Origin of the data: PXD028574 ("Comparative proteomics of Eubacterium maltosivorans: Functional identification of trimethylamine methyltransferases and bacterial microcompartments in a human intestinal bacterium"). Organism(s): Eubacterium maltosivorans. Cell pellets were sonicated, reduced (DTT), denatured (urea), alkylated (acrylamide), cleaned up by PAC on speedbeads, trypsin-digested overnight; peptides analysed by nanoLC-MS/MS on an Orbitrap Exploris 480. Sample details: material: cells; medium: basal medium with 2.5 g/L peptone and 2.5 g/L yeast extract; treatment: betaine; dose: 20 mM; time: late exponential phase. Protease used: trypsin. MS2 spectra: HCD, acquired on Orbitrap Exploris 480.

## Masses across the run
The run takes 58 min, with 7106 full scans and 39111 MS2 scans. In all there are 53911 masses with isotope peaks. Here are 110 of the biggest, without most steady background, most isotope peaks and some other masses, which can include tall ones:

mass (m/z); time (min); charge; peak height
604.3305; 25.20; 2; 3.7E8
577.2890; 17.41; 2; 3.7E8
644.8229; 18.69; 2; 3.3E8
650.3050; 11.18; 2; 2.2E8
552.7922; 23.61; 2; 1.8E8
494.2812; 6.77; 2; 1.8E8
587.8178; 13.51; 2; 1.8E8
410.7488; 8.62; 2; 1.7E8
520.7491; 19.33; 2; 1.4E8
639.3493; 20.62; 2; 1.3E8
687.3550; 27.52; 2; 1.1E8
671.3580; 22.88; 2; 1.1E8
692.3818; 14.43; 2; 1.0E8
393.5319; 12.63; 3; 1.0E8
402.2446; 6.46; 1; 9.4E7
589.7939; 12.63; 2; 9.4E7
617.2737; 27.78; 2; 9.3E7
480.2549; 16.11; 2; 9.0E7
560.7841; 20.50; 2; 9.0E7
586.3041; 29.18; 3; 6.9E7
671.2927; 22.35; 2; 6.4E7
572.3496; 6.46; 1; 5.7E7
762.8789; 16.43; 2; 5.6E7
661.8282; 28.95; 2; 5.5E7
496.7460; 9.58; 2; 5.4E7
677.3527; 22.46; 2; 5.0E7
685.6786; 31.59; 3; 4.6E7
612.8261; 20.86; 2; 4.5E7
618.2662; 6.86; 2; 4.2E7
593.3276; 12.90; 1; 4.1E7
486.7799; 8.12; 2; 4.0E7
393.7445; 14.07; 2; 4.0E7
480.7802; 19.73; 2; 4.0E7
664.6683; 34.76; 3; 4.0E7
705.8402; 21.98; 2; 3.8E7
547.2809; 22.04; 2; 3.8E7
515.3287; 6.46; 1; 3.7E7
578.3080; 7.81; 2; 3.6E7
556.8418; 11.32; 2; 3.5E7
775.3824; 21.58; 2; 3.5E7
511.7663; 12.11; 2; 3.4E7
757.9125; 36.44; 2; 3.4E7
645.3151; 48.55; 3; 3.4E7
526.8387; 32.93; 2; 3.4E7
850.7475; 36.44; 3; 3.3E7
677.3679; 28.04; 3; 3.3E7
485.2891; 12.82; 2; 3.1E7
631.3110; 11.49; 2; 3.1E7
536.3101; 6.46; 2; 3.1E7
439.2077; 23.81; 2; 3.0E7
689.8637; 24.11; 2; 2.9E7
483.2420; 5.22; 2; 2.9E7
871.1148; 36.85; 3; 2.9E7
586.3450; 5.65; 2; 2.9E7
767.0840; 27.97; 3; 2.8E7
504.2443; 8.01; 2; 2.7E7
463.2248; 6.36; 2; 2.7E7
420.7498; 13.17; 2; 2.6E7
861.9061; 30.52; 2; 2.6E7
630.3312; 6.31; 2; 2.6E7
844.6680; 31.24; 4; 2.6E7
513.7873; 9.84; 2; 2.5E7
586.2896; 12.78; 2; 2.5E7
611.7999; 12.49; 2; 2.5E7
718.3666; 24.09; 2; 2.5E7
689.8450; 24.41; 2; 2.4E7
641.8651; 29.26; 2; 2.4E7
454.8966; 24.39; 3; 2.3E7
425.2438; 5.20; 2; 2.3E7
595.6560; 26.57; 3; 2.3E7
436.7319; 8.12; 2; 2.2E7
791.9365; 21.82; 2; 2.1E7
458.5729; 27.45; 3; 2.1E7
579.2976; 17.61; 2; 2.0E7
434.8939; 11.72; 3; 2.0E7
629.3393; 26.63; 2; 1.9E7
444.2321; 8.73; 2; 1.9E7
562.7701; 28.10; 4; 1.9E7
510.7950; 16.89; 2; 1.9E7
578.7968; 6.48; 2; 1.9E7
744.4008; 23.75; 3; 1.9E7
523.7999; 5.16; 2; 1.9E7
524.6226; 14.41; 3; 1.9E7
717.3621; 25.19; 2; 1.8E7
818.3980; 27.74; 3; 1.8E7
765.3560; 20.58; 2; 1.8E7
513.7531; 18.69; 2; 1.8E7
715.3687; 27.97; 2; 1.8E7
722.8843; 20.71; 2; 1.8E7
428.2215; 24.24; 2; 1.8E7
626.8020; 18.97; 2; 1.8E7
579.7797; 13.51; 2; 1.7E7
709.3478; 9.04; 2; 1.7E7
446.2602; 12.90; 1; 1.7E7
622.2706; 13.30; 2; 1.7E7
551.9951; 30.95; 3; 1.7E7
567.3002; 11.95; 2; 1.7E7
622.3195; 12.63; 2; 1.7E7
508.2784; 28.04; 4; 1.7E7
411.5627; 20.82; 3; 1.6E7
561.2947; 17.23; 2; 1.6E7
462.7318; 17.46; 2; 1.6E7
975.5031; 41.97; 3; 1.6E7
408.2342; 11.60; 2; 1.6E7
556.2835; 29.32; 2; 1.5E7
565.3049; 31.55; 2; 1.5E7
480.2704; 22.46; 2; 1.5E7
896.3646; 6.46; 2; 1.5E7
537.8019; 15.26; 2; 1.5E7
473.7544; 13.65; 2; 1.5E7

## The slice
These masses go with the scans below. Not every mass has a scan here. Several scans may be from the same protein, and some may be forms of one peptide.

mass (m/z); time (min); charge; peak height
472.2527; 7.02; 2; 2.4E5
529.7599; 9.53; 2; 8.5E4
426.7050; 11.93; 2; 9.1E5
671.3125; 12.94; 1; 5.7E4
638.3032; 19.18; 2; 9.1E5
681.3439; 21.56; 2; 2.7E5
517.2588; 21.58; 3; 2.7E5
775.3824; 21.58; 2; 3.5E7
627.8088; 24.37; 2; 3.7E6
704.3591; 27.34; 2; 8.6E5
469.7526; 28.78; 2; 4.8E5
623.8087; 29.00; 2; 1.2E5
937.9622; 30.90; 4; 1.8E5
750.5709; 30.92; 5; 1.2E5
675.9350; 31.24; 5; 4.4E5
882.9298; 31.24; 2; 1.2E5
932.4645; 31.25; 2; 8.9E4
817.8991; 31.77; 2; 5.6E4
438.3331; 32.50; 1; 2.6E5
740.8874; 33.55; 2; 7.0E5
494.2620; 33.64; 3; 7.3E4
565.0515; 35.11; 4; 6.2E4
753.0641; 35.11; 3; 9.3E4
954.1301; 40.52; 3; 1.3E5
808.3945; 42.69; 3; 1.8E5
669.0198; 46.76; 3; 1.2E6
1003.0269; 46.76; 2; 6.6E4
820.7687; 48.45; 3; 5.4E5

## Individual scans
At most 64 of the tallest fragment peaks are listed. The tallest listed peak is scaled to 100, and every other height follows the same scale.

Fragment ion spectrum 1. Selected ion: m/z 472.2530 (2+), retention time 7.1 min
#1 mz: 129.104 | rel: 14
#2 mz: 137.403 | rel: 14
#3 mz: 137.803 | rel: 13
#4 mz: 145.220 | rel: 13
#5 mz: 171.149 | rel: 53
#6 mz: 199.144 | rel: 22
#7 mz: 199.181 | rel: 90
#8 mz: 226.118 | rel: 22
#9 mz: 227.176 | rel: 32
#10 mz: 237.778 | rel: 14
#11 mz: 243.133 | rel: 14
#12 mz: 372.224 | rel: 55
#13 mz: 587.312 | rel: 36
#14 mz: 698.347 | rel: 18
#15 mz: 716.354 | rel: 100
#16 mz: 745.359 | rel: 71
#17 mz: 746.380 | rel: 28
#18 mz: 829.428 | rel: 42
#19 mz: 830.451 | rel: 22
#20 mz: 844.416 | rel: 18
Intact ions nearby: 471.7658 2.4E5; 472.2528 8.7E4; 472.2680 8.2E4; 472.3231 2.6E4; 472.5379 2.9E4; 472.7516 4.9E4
Proposed peptides:
1) VVGGEAFHK - 0.90
Source protein: Flavin reductase (CPZ25_006010, A0A4P9C682)
Matched peaks: {"129.10": "y_1-H2O+", "171.15": "a_2+", "199.14": "b_2+", "243.13": "y_4-NH3++", "745.36": "y_7+", "844.42": "y_8+"}

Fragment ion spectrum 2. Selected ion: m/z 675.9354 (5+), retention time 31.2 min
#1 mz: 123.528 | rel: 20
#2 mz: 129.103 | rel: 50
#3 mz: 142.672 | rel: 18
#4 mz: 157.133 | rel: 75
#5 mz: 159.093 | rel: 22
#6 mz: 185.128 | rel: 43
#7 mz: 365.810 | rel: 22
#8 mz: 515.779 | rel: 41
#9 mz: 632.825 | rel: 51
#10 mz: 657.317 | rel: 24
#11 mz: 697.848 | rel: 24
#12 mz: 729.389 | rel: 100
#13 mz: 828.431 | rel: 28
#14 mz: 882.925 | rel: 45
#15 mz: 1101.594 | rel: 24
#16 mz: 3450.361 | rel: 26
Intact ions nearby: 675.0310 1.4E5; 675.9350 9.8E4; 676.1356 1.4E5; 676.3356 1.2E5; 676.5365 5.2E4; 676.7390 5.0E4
Proposed peptides:
1) ALEMKPLETQENQVANWEYATTVPVKDDR - 0.60
Source protein: Pyruvate:ferredoxin oxidoreductase (nifJ, A0A4P9C5U9), if the peptide is right
Matched peaks: {"157.13": "a_2+", "159.09": "immonium W", "185.13": "b_2+", "515.78": "y_9++", "632.83": "y_11++", "729.39": "y_6+", "882.93": "y_15++", "1101.59": "y_10+"}

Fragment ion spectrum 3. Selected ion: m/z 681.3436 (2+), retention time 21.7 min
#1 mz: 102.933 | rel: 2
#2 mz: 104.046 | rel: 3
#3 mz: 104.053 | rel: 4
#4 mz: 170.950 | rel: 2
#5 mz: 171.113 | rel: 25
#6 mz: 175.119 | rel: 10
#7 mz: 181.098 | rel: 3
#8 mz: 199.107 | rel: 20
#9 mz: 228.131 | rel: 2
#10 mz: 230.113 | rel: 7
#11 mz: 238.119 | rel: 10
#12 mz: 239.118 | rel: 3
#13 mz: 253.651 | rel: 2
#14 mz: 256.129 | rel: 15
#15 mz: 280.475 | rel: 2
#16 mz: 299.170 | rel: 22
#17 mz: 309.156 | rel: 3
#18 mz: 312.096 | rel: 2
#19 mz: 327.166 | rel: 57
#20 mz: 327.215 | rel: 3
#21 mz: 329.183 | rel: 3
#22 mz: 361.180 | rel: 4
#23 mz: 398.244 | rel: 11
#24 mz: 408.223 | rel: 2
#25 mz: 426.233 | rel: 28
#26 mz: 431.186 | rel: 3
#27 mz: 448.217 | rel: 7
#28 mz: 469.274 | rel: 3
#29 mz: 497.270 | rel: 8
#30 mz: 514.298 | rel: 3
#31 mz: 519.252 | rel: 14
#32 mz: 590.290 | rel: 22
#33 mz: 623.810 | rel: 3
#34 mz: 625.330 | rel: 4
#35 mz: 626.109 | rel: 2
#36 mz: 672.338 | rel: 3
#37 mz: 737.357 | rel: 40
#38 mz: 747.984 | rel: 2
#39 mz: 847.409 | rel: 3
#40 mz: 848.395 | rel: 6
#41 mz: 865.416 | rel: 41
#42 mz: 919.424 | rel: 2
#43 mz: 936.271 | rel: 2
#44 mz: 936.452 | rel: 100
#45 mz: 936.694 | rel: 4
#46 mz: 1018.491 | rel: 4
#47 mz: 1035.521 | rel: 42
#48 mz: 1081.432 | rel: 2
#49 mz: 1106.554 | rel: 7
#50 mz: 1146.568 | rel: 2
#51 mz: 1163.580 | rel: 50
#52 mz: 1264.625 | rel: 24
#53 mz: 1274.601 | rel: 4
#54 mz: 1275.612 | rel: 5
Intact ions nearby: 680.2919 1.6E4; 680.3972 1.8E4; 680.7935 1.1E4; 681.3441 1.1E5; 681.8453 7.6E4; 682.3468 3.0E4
Proposed peptides:
1) PTGAVAQFAASGER - 0.99
Source protein: Pyruvate:ferredoxin oxidoreductase (nifJ, A0A4P9C5U9)
Matched peaks: {"171.11": "a_2+", "175.12": "y_1+", "181.10": "b_2-H2O+", "199.11": "b_2+", "228.13": "a_3+", "230.11": "internal TGA", "238.12": "b_3-H2O+", "256.13": "b_3+", "299.17": "a_4+", "309.16": "b_4-H2O+", "327.17": "b_4+", "329.18": "internal TGAV", "361.18": "y_3+", "408.22": "b_5-H2O+", "426.23": "b_5+", "431.19": "y_4-NH3+", "448.22": "y_4+", "469.27": "a_6+", "497.27": "b_6+", "519.25": "y_5+", "590.29": "y_6+", "623.81": "y_13-H2O++", "625.33": "b_7+", "672.34": "prec-H2O++", "737.36": "y_7+", "847.41": "y_8-H2O+", "848.40": "y_8-NH3+", "865.42": "y_8+", "919.42": "y_9-NH3+", "936.45": "y_9+", "1018.49": "y_10-NH3+", "1035.52": "y_10+", "1106.55": "y_11+", "1163.58": "y_12+", "1264.63": "y_13+"}

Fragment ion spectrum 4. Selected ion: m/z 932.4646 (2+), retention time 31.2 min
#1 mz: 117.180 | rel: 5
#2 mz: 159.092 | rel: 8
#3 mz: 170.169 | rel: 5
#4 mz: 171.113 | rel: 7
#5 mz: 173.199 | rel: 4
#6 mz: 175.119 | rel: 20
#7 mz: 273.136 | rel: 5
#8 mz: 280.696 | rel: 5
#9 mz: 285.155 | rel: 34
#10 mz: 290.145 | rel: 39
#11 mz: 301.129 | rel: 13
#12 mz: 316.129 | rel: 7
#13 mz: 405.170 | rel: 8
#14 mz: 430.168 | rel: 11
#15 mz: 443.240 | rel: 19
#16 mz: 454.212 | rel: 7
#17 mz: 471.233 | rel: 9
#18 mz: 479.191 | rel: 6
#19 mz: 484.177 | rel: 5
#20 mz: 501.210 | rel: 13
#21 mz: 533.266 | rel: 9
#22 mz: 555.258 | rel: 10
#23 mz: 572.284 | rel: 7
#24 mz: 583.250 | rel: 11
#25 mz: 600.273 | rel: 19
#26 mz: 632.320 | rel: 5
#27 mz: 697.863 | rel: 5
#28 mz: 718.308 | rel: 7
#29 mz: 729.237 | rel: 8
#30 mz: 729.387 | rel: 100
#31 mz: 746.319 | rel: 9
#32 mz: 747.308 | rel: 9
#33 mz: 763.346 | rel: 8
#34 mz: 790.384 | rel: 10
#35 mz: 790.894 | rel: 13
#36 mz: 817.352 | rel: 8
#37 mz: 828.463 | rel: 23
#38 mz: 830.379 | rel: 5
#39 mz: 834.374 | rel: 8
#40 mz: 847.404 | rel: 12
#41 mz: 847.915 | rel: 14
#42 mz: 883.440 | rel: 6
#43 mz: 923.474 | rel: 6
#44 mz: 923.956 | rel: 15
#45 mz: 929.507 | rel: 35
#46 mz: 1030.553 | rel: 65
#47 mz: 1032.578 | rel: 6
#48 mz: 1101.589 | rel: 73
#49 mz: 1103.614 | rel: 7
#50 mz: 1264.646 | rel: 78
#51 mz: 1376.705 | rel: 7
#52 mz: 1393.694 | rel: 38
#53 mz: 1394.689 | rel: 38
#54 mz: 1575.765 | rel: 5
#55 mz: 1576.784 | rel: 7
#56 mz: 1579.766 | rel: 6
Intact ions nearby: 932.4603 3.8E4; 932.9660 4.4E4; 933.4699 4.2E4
Proposed peptides:
1) VANWEYATTVPVKDDR - 0.99
Source protein: Pyruvate:ferredoxin oxidoreductase (nifJ, A0A4P9C5U9)
Matched peaks: {"159.09": "immonium W", "171.11": "b_2+", "175.12": "y_1+", "273.14": "internal NW-CO", "285.16": "b_3+", "290.15": "y_2+", "301.13": "internal NW", "316.13": "internal WE", "405.17": "y_3+", "430.17": "internal NWE", "443.24": "a_4+", "454.21": "b_4-NH3+", "471.23": "b_4+", "479.19": "internal WEY", "501.21": "internal ANWE", "533.27": "y_4+", "572.28": "a_5+", "583.25": "b_5-NH3+", "600.27": "b_5+", "729.39": "y_6+", "746.32": "b_6-NH3+", "763.35": "b_6+", "790.38": "y_13++", "817.35": "b_7-NH3+", "828.46": "y_7+", "834.37": "b_7+", "847.40": "y_14++", "923.47": "prec-H2O++", "923.96": "prec-NH3++", "929.51": "y_8+", "1030.55": "y_9+", "1101.59": "y_10+", "1264.65": "y_11+", "1393.69": "y_12+", "1394.69": "y_12+ iso1", "1579.77": "y_13+"}

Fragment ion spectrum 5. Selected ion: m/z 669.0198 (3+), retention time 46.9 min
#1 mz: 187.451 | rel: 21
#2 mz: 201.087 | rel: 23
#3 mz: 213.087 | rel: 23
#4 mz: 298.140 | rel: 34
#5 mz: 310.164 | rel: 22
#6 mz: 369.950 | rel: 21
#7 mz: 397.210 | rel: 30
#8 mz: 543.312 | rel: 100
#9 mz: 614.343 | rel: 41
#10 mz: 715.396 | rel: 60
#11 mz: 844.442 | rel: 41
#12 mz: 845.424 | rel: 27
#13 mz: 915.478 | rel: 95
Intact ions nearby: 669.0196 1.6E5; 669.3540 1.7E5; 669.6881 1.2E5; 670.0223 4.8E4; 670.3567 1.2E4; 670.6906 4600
Proposed peptides:
1) ETIANYLTAIAETAPEAVK - 0.90
Source protein: Pyruvate:ferredoxin oxidoreductase (nifJ, A0A4P9C5U9)
Matched peaks: {"201.09": "internal AE", "213.09": "b_2-H2O+", "298.14": "internal APE", "397.21": "b_4-H2O+", "543.31": "y_5+", "614.34": "y_6+", "715.40": "y_7+", "844.44": "y_8+", "915.48": "y_9+"}

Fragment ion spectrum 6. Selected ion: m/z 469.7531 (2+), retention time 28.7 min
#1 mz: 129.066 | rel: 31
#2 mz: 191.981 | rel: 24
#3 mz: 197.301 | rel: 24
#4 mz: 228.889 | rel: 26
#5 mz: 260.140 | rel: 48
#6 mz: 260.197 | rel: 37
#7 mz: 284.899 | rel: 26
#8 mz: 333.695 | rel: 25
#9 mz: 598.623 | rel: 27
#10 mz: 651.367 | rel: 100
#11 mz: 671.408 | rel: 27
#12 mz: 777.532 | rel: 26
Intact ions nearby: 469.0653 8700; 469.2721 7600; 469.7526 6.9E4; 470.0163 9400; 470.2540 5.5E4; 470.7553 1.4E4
Proposed peptides:
1) TWDYLLK - 0.90
Source protein: Cytosol non-specific dipeptidase (CPZ25_007975, A0A4P9C6Y0)
Matched peaks: {"260.14": "a_2+", "260.20": "y_2+", "651.37": "y_5+"}

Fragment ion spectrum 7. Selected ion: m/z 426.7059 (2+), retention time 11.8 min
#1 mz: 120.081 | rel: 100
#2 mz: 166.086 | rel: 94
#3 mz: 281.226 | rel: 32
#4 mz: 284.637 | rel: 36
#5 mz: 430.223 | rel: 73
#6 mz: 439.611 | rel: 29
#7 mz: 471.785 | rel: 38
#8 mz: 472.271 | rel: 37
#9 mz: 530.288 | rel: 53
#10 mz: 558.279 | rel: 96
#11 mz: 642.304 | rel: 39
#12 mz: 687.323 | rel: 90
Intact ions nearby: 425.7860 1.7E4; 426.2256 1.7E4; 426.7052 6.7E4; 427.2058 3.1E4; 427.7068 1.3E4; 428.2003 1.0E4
Proposed peptides:
1) RMAAQEF - 0.95
Source protein: Pyruvate:ferredoxin oxidoreductase (nifJ, A0A4P9C5U9)
Matched peaks: {"120.08": "immonium F", "166.09": "y_1+", "430.22": "b_4+", "530.29": "a_5+", "558.28": "b_5+", "687.32": "b_6+"}

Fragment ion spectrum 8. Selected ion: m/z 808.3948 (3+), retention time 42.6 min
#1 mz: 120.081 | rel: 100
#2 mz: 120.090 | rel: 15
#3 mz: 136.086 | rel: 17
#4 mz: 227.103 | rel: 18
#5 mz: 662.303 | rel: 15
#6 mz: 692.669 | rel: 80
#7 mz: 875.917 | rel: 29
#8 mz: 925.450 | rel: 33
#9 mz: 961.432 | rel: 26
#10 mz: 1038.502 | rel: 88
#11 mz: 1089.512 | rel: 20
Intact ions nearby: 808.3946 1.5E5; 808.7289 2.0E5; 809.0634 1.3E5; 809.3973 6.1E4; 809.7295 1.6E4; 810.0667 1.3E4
Proposed peptides:
1) LSFPEVADQLYAKAQEEAEER - 0.90
Source protein: Pyruvate:ferredoxin oxidoreductase (nifJ, A0A4P9C5U9)
Matched peaks: {"120.08": "immonium F", "227.10": "internal PE", "662.30": "y_11++", "692.67": "y_18+++", "875.92": "y_15++", "925.45": "y_16++", "961.43": "y_8+", "1038.50": "y_18++", "1089.51": "y_9+"}

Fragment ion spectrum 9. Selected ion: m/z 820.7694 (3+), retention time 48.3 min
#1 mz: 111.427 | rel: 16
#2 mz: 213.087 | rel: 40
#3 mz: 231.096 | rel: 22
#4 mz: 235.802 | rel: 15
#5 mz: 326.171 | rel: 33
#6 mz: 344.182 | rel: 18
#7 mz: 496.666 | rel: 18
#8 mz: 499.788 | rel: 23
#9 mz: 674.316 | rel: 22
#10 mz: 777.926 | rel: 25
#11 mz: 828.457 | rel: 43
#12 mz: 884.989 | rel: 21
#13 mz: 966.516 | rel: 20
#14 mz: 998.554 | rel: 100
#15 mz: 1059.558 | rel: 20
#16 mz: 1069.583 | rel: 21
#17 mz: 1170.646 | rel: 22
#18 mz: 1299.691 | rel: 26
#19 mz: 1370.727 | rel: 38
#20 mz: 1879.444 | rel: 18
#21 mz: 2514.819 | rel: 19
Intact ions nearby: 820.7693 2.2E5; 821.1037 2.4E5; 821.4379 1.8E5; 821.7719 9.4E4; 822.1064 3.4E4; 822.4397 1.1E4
Compared with scan 5, the neutral mass is about 455.25 Da heavier. Shifted by that mass: scan 5's y_5+ to 998.55 (y_10+ here), y_6+ to 1069.58 (y_11+ here), y_7+ to 1170.65 (y_12+ here), y_8+ to 1299.69 (y_13+ here), y_9+ to 1370.73 (y_14+ here).
Proposed peptides:
1) ETIANYLTAIAETAPEAVKAAANK - 0.90
Source protein: Pyruvate:ferredoxin oxidoreductase (nifJ, A0A4P9C5U9)
Matched peaks: {"213.09": "b_2-H2O+", "231.10": "b_2+", "326.17": "b_3-H2O+", "344.18": "b_3+", "499.79": "y_10++", "674.32": "b_6-H2O+", "777.93": "y_16++", "828.46": "y_17++", "884.99": "y_18++", "966.52": "y_19++", "998.55": "y_10+", "1069.58": "y_11+", "1170.65": "y_12+", "1299.69": "y_13+", "1370.73": "y_14+"}

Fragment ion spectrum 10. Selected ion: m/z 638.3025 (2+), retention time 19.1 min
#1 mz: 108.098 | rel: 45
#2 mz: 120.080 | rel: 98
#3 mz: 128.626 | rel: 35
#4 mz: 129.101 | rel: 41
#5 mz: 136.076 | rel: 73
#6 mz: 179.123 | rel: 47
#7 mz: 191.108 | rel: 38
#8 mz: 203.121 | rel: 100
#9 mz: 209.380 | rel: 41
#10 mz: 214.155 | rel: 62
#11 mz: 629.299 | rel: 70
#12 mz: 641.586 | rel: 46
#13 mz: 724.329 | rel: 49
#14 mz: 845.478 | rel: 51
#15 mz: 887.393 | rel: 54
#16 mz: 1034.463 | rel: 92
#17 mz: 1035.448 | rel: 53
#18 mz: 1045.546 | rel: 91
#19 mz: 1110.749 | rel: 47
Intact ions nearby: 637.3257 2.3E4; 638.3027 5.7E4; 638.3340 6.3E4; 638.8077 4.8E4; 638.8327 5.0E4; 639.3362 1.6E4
Proposed peptides:
1) QLFYENGYNK - 0.90
Source protein: TetR/AcrR family transcriptional regulator (CPZ25_017690, A0A4P9CBQ2)
Matched peaks: {"120.08": "immonium F", "129.10": "y_1-H2O+", "136.08": "immonium Y", "214.16": "a_2+", "629.30": "prec-H2O++", "724.33": "y_6+", "887.39": "y_7+", "1034.46": "y_8+"}

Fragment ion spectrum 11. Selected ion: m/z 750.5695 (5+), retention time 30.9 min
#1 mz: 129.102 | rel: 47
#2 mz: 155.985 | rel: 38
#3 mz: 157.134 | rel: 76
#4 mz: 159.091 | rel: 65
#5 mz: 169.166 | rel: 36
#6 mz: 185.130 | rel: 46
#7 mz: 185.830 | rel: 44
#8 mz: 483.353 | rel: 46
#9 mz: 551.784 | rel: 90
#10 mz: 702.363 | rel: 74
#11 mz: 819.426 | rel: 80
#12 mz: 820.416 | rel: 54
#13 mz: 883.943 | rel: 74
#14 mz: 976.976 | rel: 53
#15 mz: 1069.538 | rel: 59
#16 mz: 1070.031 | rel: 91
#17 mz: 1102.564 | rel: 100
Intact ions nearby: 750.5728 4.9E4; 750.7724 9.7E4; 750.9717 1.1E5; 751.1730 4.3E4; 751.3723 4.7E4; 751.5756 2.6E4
Proposed peptides:
1) ALEMKPLETQENQVANWEYATTVPVKDDRMNK - 0.60
Source protein: Pyruvate:ferredoxin oxidoreductase (nifJ, A0A4P9C5U9), if the peptide is right
Matched peaks: {"129.10": "y_1-H2O+", "157.13": "a_2+", "159.09": "immonium W", "185.13": "b_2+", "551.78": "y_9++", "702.36": "y_12++", "819.43": "y_14++", "883.94": "y_15++", "976.98": "y_16++", "1069.54": "y_18++", "1070.03": "y_18++ iso1", "1102.56": "y_9+"}

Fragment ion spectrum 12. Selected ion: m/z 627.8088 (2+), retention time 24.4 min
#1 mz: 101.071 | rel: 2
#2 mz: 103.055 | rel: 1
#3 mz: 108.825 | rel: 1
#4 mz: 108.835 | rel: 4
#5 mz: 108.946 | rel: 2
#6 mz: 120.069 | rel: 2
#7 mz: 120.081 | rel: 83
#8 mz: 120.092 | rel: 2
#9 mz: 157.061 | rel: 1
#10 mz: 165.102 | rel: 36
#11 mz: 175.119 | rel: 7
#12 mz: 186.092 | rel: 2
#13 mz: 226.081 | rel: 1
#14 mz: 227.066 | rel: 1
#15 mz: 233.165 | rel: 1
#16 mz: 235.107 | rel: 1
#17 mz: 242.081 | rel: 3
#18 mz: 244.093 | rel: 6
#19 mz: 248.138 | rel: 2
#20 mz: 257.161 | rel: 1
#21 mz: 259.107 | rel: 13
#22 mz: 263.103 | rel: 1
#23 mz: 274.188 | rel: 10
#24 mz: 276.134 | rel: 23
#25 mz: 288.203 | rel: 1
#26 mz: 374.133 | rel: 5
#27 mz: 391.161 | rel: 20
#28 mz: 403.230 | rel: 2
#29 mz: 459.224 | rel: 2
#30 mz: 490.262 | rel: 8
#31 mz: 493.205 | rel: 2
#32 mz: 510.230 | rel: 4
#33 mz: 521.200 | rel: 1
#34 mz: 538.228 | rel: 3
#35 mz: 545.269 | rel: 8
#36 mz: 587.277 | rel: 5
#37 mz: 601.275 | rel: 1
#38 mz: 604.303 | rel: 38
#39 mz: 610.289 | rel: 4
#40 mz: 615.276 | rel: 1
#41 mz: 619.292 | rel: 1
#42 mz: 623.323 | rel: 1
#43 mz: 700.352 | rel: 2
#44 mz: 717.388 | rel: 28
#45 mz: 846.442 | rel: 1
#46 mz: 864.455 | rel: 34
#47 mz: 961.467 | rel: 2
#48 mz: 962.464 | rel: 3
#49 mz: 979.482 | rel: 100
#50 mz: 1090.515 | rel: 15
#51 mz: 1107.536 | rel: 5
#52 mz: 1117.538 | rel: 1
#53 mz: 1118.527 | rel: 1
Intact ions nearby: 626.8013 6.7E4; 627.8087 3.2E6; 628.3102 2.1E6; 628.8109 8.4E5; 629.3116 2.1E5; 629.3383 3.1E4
Proposed peptides:
1) FQDFINSEVR - 0.99
Source protein: Pyruvate:ferredoxin oxidoreductase (nifJ, A0A4P9C5U9)
Matched peaks: {"101.07": "immonium Q", "120.08": "immonium F", "175.12": "y_1+", "235.11": "internal DF-CO", "244.09": "internal QD", "248.14": "a_2+", "257.16": "y_2-NH3+", "259.11": "b_2-NH3+", "263.10": "internal DF", "274.19": "y_2+", "276.13": "b_2+", "374.13": "b_3-NH3+", "391.16": "b_3+", "403.23": "y_3+", "490.26": "y_4+", "521.20": "b_4-NH3+", "538.23": "b_4+", "545.27": "y_9-H2O++", "587.28": "y_5-NH3+", "604.30": "y_5+", "619.29": "prec-NH3++", "717.39": "y_6+", "846.44": "y_7-H2O+", "864.46": "y_7+", "961.47": "y_8-H2O+", "962.46": "y_8-NH3+", "979.48": "y_8+", "1090.52": "y_9-NH3+", "1107.54": "y_9+"}

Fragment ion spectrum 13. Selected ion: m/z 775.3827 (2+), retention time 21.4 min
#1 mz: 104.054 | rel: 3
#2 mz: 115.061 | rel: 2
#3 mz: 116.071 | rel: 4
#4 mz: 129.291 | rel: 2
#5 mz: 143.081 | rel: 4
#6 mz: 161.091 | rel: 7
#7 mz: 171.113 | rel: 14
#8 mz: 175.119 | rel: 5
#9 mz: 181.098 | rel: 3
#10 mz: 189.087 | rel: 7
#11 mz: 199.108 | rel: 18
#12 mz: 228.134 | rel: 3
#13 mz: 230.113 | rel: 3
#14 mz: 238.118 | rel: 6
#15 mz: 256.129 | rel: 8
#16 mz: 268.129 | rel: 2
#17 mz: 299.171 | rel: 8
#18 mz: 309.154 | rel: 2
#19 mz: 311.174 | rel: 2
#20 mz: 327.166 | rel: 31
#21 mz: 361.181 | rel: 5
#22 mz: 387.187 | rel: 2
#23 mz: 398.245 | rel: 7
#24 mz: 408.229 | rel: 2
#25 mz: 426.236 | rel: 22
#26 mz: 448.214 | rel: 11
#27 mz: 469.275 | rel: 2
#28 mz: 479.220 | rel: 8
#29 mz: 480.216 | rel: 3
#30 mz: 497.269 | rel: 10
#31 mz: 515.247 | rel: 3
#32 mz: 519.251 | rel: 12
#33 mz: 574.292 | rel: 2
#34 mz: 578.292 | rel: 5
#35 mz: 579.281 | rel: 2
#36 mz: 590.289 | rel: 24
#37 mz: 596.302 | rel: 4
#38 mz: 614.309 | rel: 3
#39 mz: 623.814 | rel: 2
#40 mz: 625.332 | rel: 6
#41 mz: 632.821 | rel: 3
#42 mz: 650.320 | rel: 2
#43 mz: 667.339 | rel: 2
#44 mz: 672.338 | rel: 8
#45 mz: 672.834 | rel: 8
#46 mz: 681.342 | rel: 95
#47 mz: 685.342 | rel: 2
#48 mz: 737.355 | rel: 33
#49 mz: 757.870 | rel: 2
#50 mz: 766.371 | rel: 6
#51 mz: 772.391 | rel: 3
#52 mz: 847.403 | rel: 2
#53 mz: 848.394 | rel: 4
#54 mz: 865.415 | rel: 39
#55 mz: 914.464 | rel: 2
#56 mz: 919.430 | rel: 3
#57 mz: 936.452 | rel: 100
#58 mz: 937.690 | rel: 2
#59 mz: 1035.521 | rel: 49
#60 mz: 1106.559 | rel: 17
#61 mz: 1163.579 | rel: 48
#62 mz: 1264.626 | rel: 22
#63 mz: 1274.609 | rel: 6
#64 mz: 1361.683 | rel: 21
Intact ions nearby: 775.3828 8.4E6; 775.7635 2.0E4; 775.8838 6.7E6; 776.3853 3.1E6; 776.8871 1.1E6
Compared with scan 3, this peptide measures about 188.08 Da heavier. The two peak together, so the shorter may have broken off the longer in the ion source. Recurring here: that scan's y_6+, y_7+, y_8+, y_9+, y_10+, y_11+, y_12+ and y_13+. Moved by the same mass: scan 3's b_2+ to 387.19 (b_4+ here), b_4+ to 515.25 (b_6+ here), b_5+ to 614.31 (b_7+ here).
Proposed peptides:
1) STPTGAVAQFAASGER - 0.99
Source protein: Pyruvate:ferredoxin oxidoreductase (nifJ, A0A4P9C5U9)
Matched peaks: {"143.08": "internal AA", "161.09": "a_2+", "171.11": "internal AV", "175.12": "y_1+", "181.10": "internal TP-H2O", "189.09": "b_2+", "199.11": "internal TP", "228.13": "internal GAV", "230.11": "internal TGA", "238.12": "internal PTG-H2O", "256.13": "internal PTG", "268.13": "b_3-H2O+", "299.17": "internal VAQ", "327.17": "internal PTGA", "361.18": "y_3+", "387.19": "b_4+", "426.24": "internal PTGAV", "448.21": "y_4+", "497.27": "internal PTGAVA", "515.25": "b_6+", "519.25": "y_5+", "590.29": "y_6+", "596.30": "b_7-H2O+", "614.31": "b_7+", "623.81": "y_13-H2O++", "632.82": "y_13++", "667.34": "b_8-H2O+", "672.34": "y_14-H2O++", "672.83": "y_14-NH3++", "681.34": "y_14++", "737.36": "y_7+", "766.37": "prec-H2O++", "847.40": "y_8-H2O+", "848.39": "y_8-NH3+", "865.42": "y_8+", "919.43": "y_9-NH3+", "936.45": "y_9+", "1035.52": "y_10+", "1106.56": "y_11+", "1163.58": "y_12+", "1264.63": "y_13+", "1361.68": "y_14+"}

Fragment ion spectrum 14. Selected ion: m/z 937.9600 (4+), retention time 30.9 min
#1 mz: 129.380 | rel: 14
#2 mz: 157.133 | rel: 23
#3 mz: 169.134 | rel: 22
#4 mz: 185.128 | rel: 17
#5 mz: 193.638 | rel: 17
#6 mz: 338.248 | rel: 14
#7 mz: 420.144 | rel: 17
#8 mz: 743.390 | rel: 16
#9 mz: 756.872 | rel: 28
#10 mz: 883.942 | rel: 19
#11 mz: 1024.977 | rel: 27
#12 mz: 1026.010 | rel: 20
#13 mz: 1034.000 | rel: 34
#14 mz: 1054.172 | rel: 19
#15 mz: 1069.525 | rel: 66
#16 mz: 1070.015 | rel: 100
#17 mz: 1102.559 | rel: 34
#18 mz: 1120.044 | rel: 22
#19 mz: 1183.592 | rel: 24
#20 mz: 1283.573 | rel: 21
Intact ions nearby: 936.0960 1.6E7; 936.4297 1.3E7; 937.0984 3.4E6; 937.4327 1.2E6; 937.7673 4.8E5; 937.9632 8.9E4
Proposed peptides:
1) ALEMKPLETQENQVANWEYATTVPVKDDRMNK - 0.60
Source protein: Pyruvate:ferredoxin oxidoreductase (nifJ, A0A4P9C5U9), if the peptide is right
Matched peaks: {"157.13": "a_2+", "185.13": "b_2+", "756.87": "b_13++", "883.94": "y_15++", "1034.00": "y_17++", "1069.53": "y_18++", "1102.56": "y_9+"}

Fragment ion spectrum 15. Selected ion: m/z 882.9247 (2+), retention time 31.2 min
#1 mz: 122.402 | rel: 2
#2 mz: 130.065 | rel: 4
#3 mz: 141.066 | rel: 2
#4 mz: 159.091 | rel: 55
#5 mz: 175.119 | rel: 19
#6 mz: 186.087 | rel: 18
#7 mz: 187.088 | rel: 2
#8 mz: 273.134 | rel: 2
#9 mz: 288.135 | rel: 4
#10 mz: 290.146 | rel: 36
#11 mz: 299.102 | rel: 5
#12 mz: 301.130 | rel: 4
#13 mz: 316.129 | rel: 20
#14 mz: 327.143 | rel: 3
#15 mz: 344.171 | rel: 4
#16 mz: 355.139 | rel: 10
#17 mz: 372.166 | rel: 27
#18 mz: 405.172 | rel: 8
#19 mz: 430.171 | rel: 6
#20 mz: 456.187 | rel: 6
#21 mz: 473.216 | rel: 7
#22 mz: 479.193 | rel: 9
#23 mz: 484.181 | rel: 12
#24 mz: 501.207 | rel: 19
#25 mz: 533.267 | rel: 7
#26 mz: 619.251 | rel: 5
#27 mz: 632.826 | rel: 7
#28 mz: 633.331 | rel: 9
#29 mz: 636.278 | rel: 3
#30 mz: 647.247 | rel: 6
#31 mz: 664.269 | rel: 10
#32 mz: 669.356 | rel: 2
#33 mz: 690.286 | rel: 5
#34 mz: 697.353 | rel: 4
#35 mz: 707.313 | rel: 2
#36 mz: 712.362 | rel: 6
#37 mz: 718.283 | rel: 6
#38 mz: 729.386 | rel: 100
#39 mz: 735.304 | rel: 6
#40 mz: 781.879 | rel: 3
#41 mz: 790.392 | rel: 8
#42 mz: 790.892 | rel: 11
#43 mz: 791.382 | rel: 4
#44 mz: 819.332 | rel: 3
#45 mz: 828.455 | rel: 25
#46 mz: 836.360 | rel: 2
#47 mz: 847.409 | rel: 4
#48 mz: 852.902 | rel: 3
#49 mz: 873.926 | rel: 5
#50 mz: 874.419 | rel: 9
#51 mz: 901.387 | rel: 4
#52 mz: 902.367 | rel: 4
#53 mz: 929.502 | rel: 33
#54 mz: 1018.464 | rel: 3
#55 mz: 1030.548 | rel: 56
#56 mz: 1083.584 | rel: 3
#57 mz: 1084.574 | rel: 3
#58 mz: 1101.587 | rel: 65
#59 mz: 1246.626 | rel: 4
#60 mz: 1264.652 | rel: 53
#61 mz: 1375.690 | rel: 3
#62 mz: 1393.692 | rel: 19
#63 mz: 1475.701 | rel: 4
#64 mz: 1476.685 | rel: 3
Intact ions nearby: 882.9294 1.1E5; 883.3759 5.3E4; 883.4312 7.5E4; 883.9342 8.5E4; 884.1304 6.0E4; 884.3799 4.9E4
Relative to scan 4, this peptide measures about 99.08 Da lighter. The two peak together, so the shorter may have broken off the longer in the ion source. Recurring here: scan 4's y_7+, y_8+, y_9+, y_10+, y_11+, y_12+, y_13++ and y_14++. Moved by the same mass: scan 4's b_6+ to 664.27 (b_5+ here), b_7+ to 735.30 (b_6+ here).
Proposed peptides:
1) ANWEYATTVPVKDDR - 0.90
Source protein: Pyruvate:ferredoxin oxidoreductase (nifJ, A0A4P9C5U9)
Matched peaks: {"159.09": "immonium W", "175.12": "y_1+", "186.09": "b_2+", "187.09": "b_2+ iso1", "273.13": "internal NW-CO", "288.14": "internal WE-CO", "290.15": "y_2+", "301.13": "internal NW", "316.13": "internal WE", "344.17": "a_3+", "355.14": "b_3-NH3+", "372.17": "b_3+", "405.17": "y_3+", "430.17": "internal NWE", "473.22": "a_4+", "479.19": "internal WEY", "484.18": "b_4-NH3+", "501.21": "b_4+", "533.27": "y_4+", "632.83": "y_11++", "633.33": "y_11++ iso1", "636.28": "a_5+", "647.25": "b_5-NH3+", "664.27": "b_5+", "697.35": "y_12++", "707.31": "a_6+", "712.36": "y_6-NH3+", "718.28": "b_6-NH3+", "729.39": "y_6+", "735.30": "b_6+", "781.88": "y_13-NH3++", "790.39": "y_13++", "790.89": "y_13++ iso1", "819.33": "b_7-NH3+", "828.46": "y_7+", "836.36": "b_7+", "847.41": "y_14++", "873.93": "prec-H2O++", "874.42": "prec-NH3++", "929.50": "y_8+", "1018.46": "b_9-H2O+", "1030.55": "y_9+", "1083.58": "y_10-H2O+", "1101.59": "y_10+", "1246.63": "y_11-H2O+", "1264.65": "y_11+", "1375.69": "y_12-H2O+", "1393.69": "y_12+", "1475.70": "b_13+"}

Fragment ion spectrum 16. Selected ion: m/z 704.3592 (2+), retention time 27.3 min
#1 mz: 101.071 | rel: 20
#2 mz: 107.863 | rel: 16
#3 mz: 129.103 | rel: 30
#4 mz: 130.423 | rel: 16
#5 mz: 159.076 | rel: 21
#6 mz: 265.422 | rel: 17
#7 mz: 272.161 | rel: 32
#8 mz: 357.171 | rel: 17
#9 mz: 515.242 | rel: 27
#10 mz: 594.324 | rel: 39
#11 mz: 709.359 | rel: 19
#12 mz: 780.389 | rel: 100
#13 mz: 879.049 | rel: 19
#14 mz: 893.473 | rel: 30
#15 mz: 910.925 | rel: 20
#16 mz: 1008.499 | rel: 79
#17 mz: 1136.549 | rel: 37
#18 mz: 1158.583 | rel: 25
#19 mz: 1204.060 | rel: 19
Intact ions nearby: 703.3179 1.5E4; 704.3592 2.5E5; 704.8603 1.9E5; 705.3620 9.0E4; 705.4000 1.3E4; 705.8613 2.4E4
Proposed peptides:
1) TGIQDIADYANVK - 0.99
Source protein: TetR/AcrR family transcriptional regulator (CPZ25_017690, A0A4P9CBQ2)
Matched peaks: {"101.07": "immonium Q", "129.10": "y_1-H2O+", "159.08": "b_2+", "272.16": "b_3+", "515.24": "b_5+", "594.32": "y_5+", "780.39": "y_7+", "893.47": "y_8+", "1008.50": "y_9+", "1136.55": "y_10+"}

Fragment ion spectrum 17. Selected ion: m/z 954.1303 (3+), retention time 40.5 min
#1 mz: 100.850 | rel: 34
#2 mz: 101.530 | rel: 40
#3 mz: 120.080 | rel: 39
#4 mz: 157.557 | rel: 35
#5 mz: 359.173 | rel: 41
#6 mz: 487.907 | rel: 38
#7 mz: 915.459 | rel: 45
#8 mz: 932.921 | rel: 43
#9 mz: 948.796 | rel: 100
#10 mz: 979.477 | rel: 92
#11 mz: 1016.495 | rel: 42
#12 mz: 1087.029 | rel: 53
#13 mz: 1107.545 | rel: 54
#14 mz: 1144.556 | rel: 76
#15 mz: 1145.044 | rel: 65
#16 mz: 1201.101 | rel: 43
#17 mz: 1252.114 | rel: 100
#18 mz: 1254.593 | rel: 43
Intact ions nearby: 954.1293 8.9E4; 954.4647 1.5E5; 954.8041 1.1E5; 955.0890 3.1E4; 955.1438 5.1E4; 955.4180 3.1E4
Proposed peptides:
1) NPFTLDSKEPDFSKFQDFINSEVR - 0.90
Source protein: Pyruvate:ferredoxin oxidoreductase (nifJ, A0A4P9C5U9)
Matched peaks: {"120.08": "immonium F", "359.17": "b_3+", "979.48": "y_8+", "1087.03": "y_18++", "1107.55": "y_9+", "1144.56": "y_19++", "1201.10": "y_20++", "1254.59": "y_10+"}

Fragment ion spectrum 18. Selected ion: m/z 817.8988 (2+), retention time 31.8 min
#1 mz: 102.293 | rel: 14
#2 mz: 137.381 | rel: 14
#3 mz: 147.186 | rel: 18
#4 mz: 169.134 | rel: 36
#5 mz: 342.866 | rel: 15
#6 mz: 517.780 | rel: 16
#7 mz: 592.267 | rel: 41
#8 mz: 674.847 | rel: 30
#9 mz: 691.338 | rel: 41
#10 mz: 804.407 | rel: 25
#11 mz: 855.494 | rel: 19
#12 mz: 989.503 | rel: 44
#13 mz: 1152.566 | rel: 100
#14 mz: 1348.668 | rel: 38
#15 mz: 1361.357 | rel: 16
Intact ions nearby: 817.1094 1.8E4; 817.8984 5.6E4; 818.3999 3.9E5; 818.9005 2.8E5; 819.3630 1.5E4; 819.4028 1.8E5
Proposed peptides:
1) YGYVYVAQVAMGADK - 0.90
Source protein: Pyruvate:ferredoxin oxidoreductase (nifJ, A0A4P9C5U9)
Matched peaks: {"592.27": "y_6+", "691.34": "y_7+", "989.50": "y_10+", "1152.57": "y_11+"}

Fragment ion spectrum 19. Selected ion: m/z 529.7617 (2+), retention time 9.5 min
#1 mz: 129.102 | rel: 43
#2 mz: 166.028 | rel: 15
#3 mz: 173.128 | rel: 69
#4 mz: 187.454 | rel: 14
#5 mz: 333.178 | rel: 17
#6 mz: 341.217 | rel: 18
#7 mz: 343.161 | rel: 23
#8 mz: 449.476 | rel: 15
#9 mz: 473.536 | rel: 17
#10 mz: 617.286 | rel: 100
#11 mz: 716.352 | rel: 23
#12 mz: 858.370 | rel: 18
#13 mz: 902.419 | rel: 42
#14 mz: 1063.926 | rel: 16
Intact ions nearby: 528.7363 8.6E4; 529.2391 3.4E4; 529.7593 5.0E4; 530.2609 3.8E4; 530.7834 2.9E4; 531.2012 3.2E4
Proposed peptides:
1) GVADVPTEDR - 0.90
Source protein: 4-hydroxybutyryl-CoA dehydratase (CPZ25_012290, A0A4P9CB82)
Matched peaks: {"129.10": "a_2+", "343.16": "b_4+", "617.29": "y_5+", "716.35": "y_6+", "902.42": "y_8+"}

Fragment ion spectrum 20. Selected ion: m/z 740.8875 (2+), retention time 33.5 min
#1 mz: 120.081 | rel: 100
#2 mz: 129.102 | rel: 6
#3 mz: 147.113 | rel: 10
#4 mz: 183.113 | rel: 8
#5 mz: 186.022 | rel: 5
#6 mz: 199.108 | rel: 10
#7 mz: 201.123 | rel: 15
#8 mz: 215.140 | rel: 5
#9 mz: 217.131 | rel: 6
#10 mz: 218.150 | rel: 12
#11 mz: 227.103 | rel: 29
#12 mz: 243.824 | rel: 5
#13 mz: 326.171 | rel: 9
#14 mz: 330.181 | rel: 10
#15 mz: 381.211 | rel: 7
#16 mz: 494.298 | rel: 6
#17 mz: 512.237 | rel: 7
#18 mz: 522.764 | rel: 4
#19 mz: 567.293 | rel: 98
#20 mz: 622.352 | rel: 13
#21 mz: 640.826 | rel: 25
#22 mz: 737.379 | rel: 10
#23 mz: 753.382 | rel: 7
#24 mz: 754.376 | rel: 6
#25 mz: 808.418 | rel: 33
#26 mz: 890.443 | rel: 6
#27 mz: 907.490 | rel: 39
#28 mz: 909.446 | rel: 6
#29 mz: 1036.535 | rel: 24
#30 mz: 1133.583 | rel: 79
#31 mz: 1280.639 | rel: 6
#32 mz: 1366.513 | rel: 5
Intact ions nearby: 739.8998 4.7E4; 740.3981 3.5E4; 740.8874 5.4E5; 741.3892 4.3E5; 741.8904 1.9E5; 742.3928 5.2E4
Proposed peptides:
1) LSFPEVADQLYAK - 0.99
Source protein: Pyruvate:ferredoxin oxidoreductase (nifJ, A0A4P9C5U9)
Matched peaks: {"120.08": "immonium F", "129.10": "y_1-H2O+", "147.11": "y_1+", "183.11": "b_2-H2O+", "199.11": "internal PE-CO", "201.12": "b_2+", "218.15": "y_2+", "227.10": "internal PE", "326.17": "internal PEV", "330.18": "b_3-H2O+", "381.21": "y_3+", "494.30": "y_4+", "512.24": "internal PEVAD", "567.29": "y_10++", "622.35": "y_5+", "640.83": "y_11++", "737.38": "y_6+", "808.42": "y_7+", "907.49": "y_8+", "1036.54": "y_9+", "1133.58": "y_10+", "1280.64": "y_11+"}

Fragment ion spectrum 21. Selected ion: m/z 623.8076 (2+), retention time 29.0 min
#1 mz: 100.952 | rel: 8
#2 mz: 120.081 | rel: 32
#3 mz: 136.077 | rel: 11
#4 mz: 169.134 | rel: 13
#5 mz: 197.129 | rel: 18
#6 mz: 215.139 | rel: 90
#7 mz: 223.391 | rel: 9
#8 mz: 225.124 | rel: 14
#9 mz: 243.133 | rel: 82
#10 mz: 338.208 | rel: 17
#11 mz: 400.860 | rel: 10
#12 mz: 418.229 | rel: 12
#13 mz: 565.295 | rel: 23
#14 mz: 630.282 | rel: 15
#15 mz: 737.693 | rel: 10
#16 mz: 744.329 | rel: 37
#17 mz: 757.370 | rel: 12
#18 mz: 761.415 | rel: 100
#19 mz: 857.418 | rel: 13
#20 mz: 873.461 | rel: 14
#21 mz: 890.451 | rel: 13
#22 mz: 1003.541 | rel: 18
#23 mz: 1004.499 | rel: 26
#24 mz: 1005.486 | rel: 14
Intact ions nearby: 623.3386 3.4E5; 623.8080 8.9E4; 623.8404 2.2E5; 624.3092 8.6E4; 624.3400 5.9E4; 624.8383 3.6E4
Proposed peptides:
1) ELFINYYER - 0.99
Source protein: TetR/AcrR family transcriptional regulator (CPZ25_017690, A0A4P9CBQ2)
Matched peaks: {"120.08": "immonium F", "136.08": "immonium Y", "215.14": "a_2+", "225.12": "b_2-H2O+", "243.13": "b_2+", "630.28": "y_4+", "744.33": "y_5+", "857.42": "y_6+", "1004.50": "y_7+"}
Probable co-eluting peptide: ELLEPVFVDGK/2 at m/z 623.34, with y_4+ 418.23, y_5+ 565.30, y_7+ 761.42, y_9+ 1003.54

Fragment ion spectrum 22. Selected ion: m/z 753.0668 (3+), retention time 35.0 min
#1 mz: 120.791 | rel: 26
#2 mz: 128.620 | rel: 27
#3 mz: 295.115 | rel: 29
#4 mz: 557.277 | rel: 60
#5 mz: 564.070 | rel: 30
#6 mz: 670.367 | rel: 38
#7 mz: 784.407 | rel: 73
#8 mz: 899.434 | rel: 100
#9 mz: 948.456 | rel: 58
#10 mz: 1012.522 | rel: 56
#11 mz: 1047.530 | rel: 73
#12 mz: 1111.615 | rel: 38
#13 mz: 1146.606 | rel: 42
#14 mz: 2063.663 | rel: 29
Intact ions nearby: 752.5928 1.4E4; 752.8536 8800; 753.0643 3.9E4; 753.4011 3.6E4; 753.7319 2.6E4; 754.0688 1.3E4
Proposed peptides:
1) ALLDKDYEVVVLDNLSTGHR - 0.90
Source protein: UDP-glucose 4-epimerase (galE, A0A4P9C6I2)
Matched peaks: {"557.28": "y_5+", "670.37": "y_6+", "784.41": "y_7+", "899.43": "y_8+", "948.46": "b_8+", "1012.52": "y_9+", "1047.53": "b_9+", "1146.61": "b_10+"}

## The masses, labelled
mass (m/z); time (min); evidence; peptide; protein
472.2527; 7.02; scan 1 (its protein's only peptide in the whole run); VVGGEAFHK; Flavin reductase (A0A4P9C682) (rests on one peptide)
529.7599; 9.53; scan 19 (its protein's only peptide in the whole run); GVADVPTEDR; 4-hydroxybutyryl-CoA dehydratase (A0A4P9CB82) (rests on one peptide)
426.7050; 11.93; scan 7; RMAAQEF; nifJ
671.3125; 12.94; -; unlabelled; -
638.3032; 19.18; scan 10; QLFYENGYNK; TetR/AcrR family transcriptional regulator (A0A4P9CBQ2)
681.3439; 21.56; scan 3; PTGAVAQFAASGER; nifJ
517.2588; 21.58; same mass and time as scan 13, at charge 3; STPTGAVAQFAASGER; nifJ
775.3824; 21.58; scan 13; STPTGAVAQFAASGER; nifJ
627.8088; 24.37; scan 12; FQDFINSEVR; nifJ
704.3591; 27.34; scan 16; TGIQDIADYANVK; TetR/AcrR family transcriptional regulator (A0A4P9CBQ2)
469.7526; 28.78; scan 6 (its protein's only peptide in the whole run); TWDYLLK; Cytosol non-specific dipeptidase (A0A4P9C6Y0) (rests on one peptide)
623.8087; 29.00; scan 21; ELFINYYER; TetR/AcrR family transcriptional regulator (A0A4P9CBQ2)
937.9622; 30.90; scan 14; ALEMKPLETQENQVANWEYATTVPVKDDRMNK (uncertain); nifJ, if the peptide is right
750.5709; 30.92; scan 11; ALEMKPLETQENQVANWEYATTVPVKDDRMNK (uncertain); nifJ, if the peptide is right
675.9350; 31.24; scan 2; ALEMKPLETQENQVANWEYATTVPVKDDR (uncertain); nifJ, if the peptide is right
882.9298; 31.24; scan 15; ANWEYATTVPVKDDR; nifJ
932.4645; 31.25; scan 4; VANWEYATTVPVKDDR; nifJ
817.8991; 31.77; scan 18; YGYVYVAQVAMGADK; nifJ
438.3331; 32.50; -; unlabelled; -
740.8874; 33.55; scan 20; LSFPEVADQLYAK; nifJ
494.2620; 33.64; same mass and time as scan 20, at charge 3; LSFPEVADQLYAK; nifJ
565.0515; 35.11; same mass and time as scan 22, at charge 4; ALLDKDYEVVVLDNLSTGHR; galE
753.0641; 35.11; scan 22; ALLDKDYEVVVLDNLSTGHR; galE
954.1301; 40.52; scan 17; NPFTLDSKEPDFSKFQDFINSEVR; nifJ
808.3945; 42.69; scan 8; LSFPEVADQLYAKAQEEAEER; nifJ
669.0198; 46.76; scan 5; ETIANYLTAIAETAPEAVK; nifJ
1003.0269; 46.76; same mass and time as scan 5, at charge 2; ETIANYLTAIAETAPEAVK; nifJ
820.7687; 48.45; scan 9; ETIANYLTAIAETAPEAVKAAANK; nifJ

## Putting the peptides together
- Scans 3, 4, 5, 7, 8, 9, 12, 13, 15, 17, 18 and 20: 12 peptides of Pyruvate:ferredoxin oxidoreductase (nifJ, A0A4P9C5U9). These scans cover residues 776-791, 889-912, 1010-1025, 1038-1052, 1117-1140, 1146-1166 and 1172-1178 of its 1178 residues. Scans 2, 11 and 14 may belong here too.
- Scans 10, 16 and 21: 3 peptides of TetR/AcrR family transcriptional regulator (CPZ25_017690, A0A4P9CBQ2). These scans cover residues 21-43 and 158-166 of its 217 residues.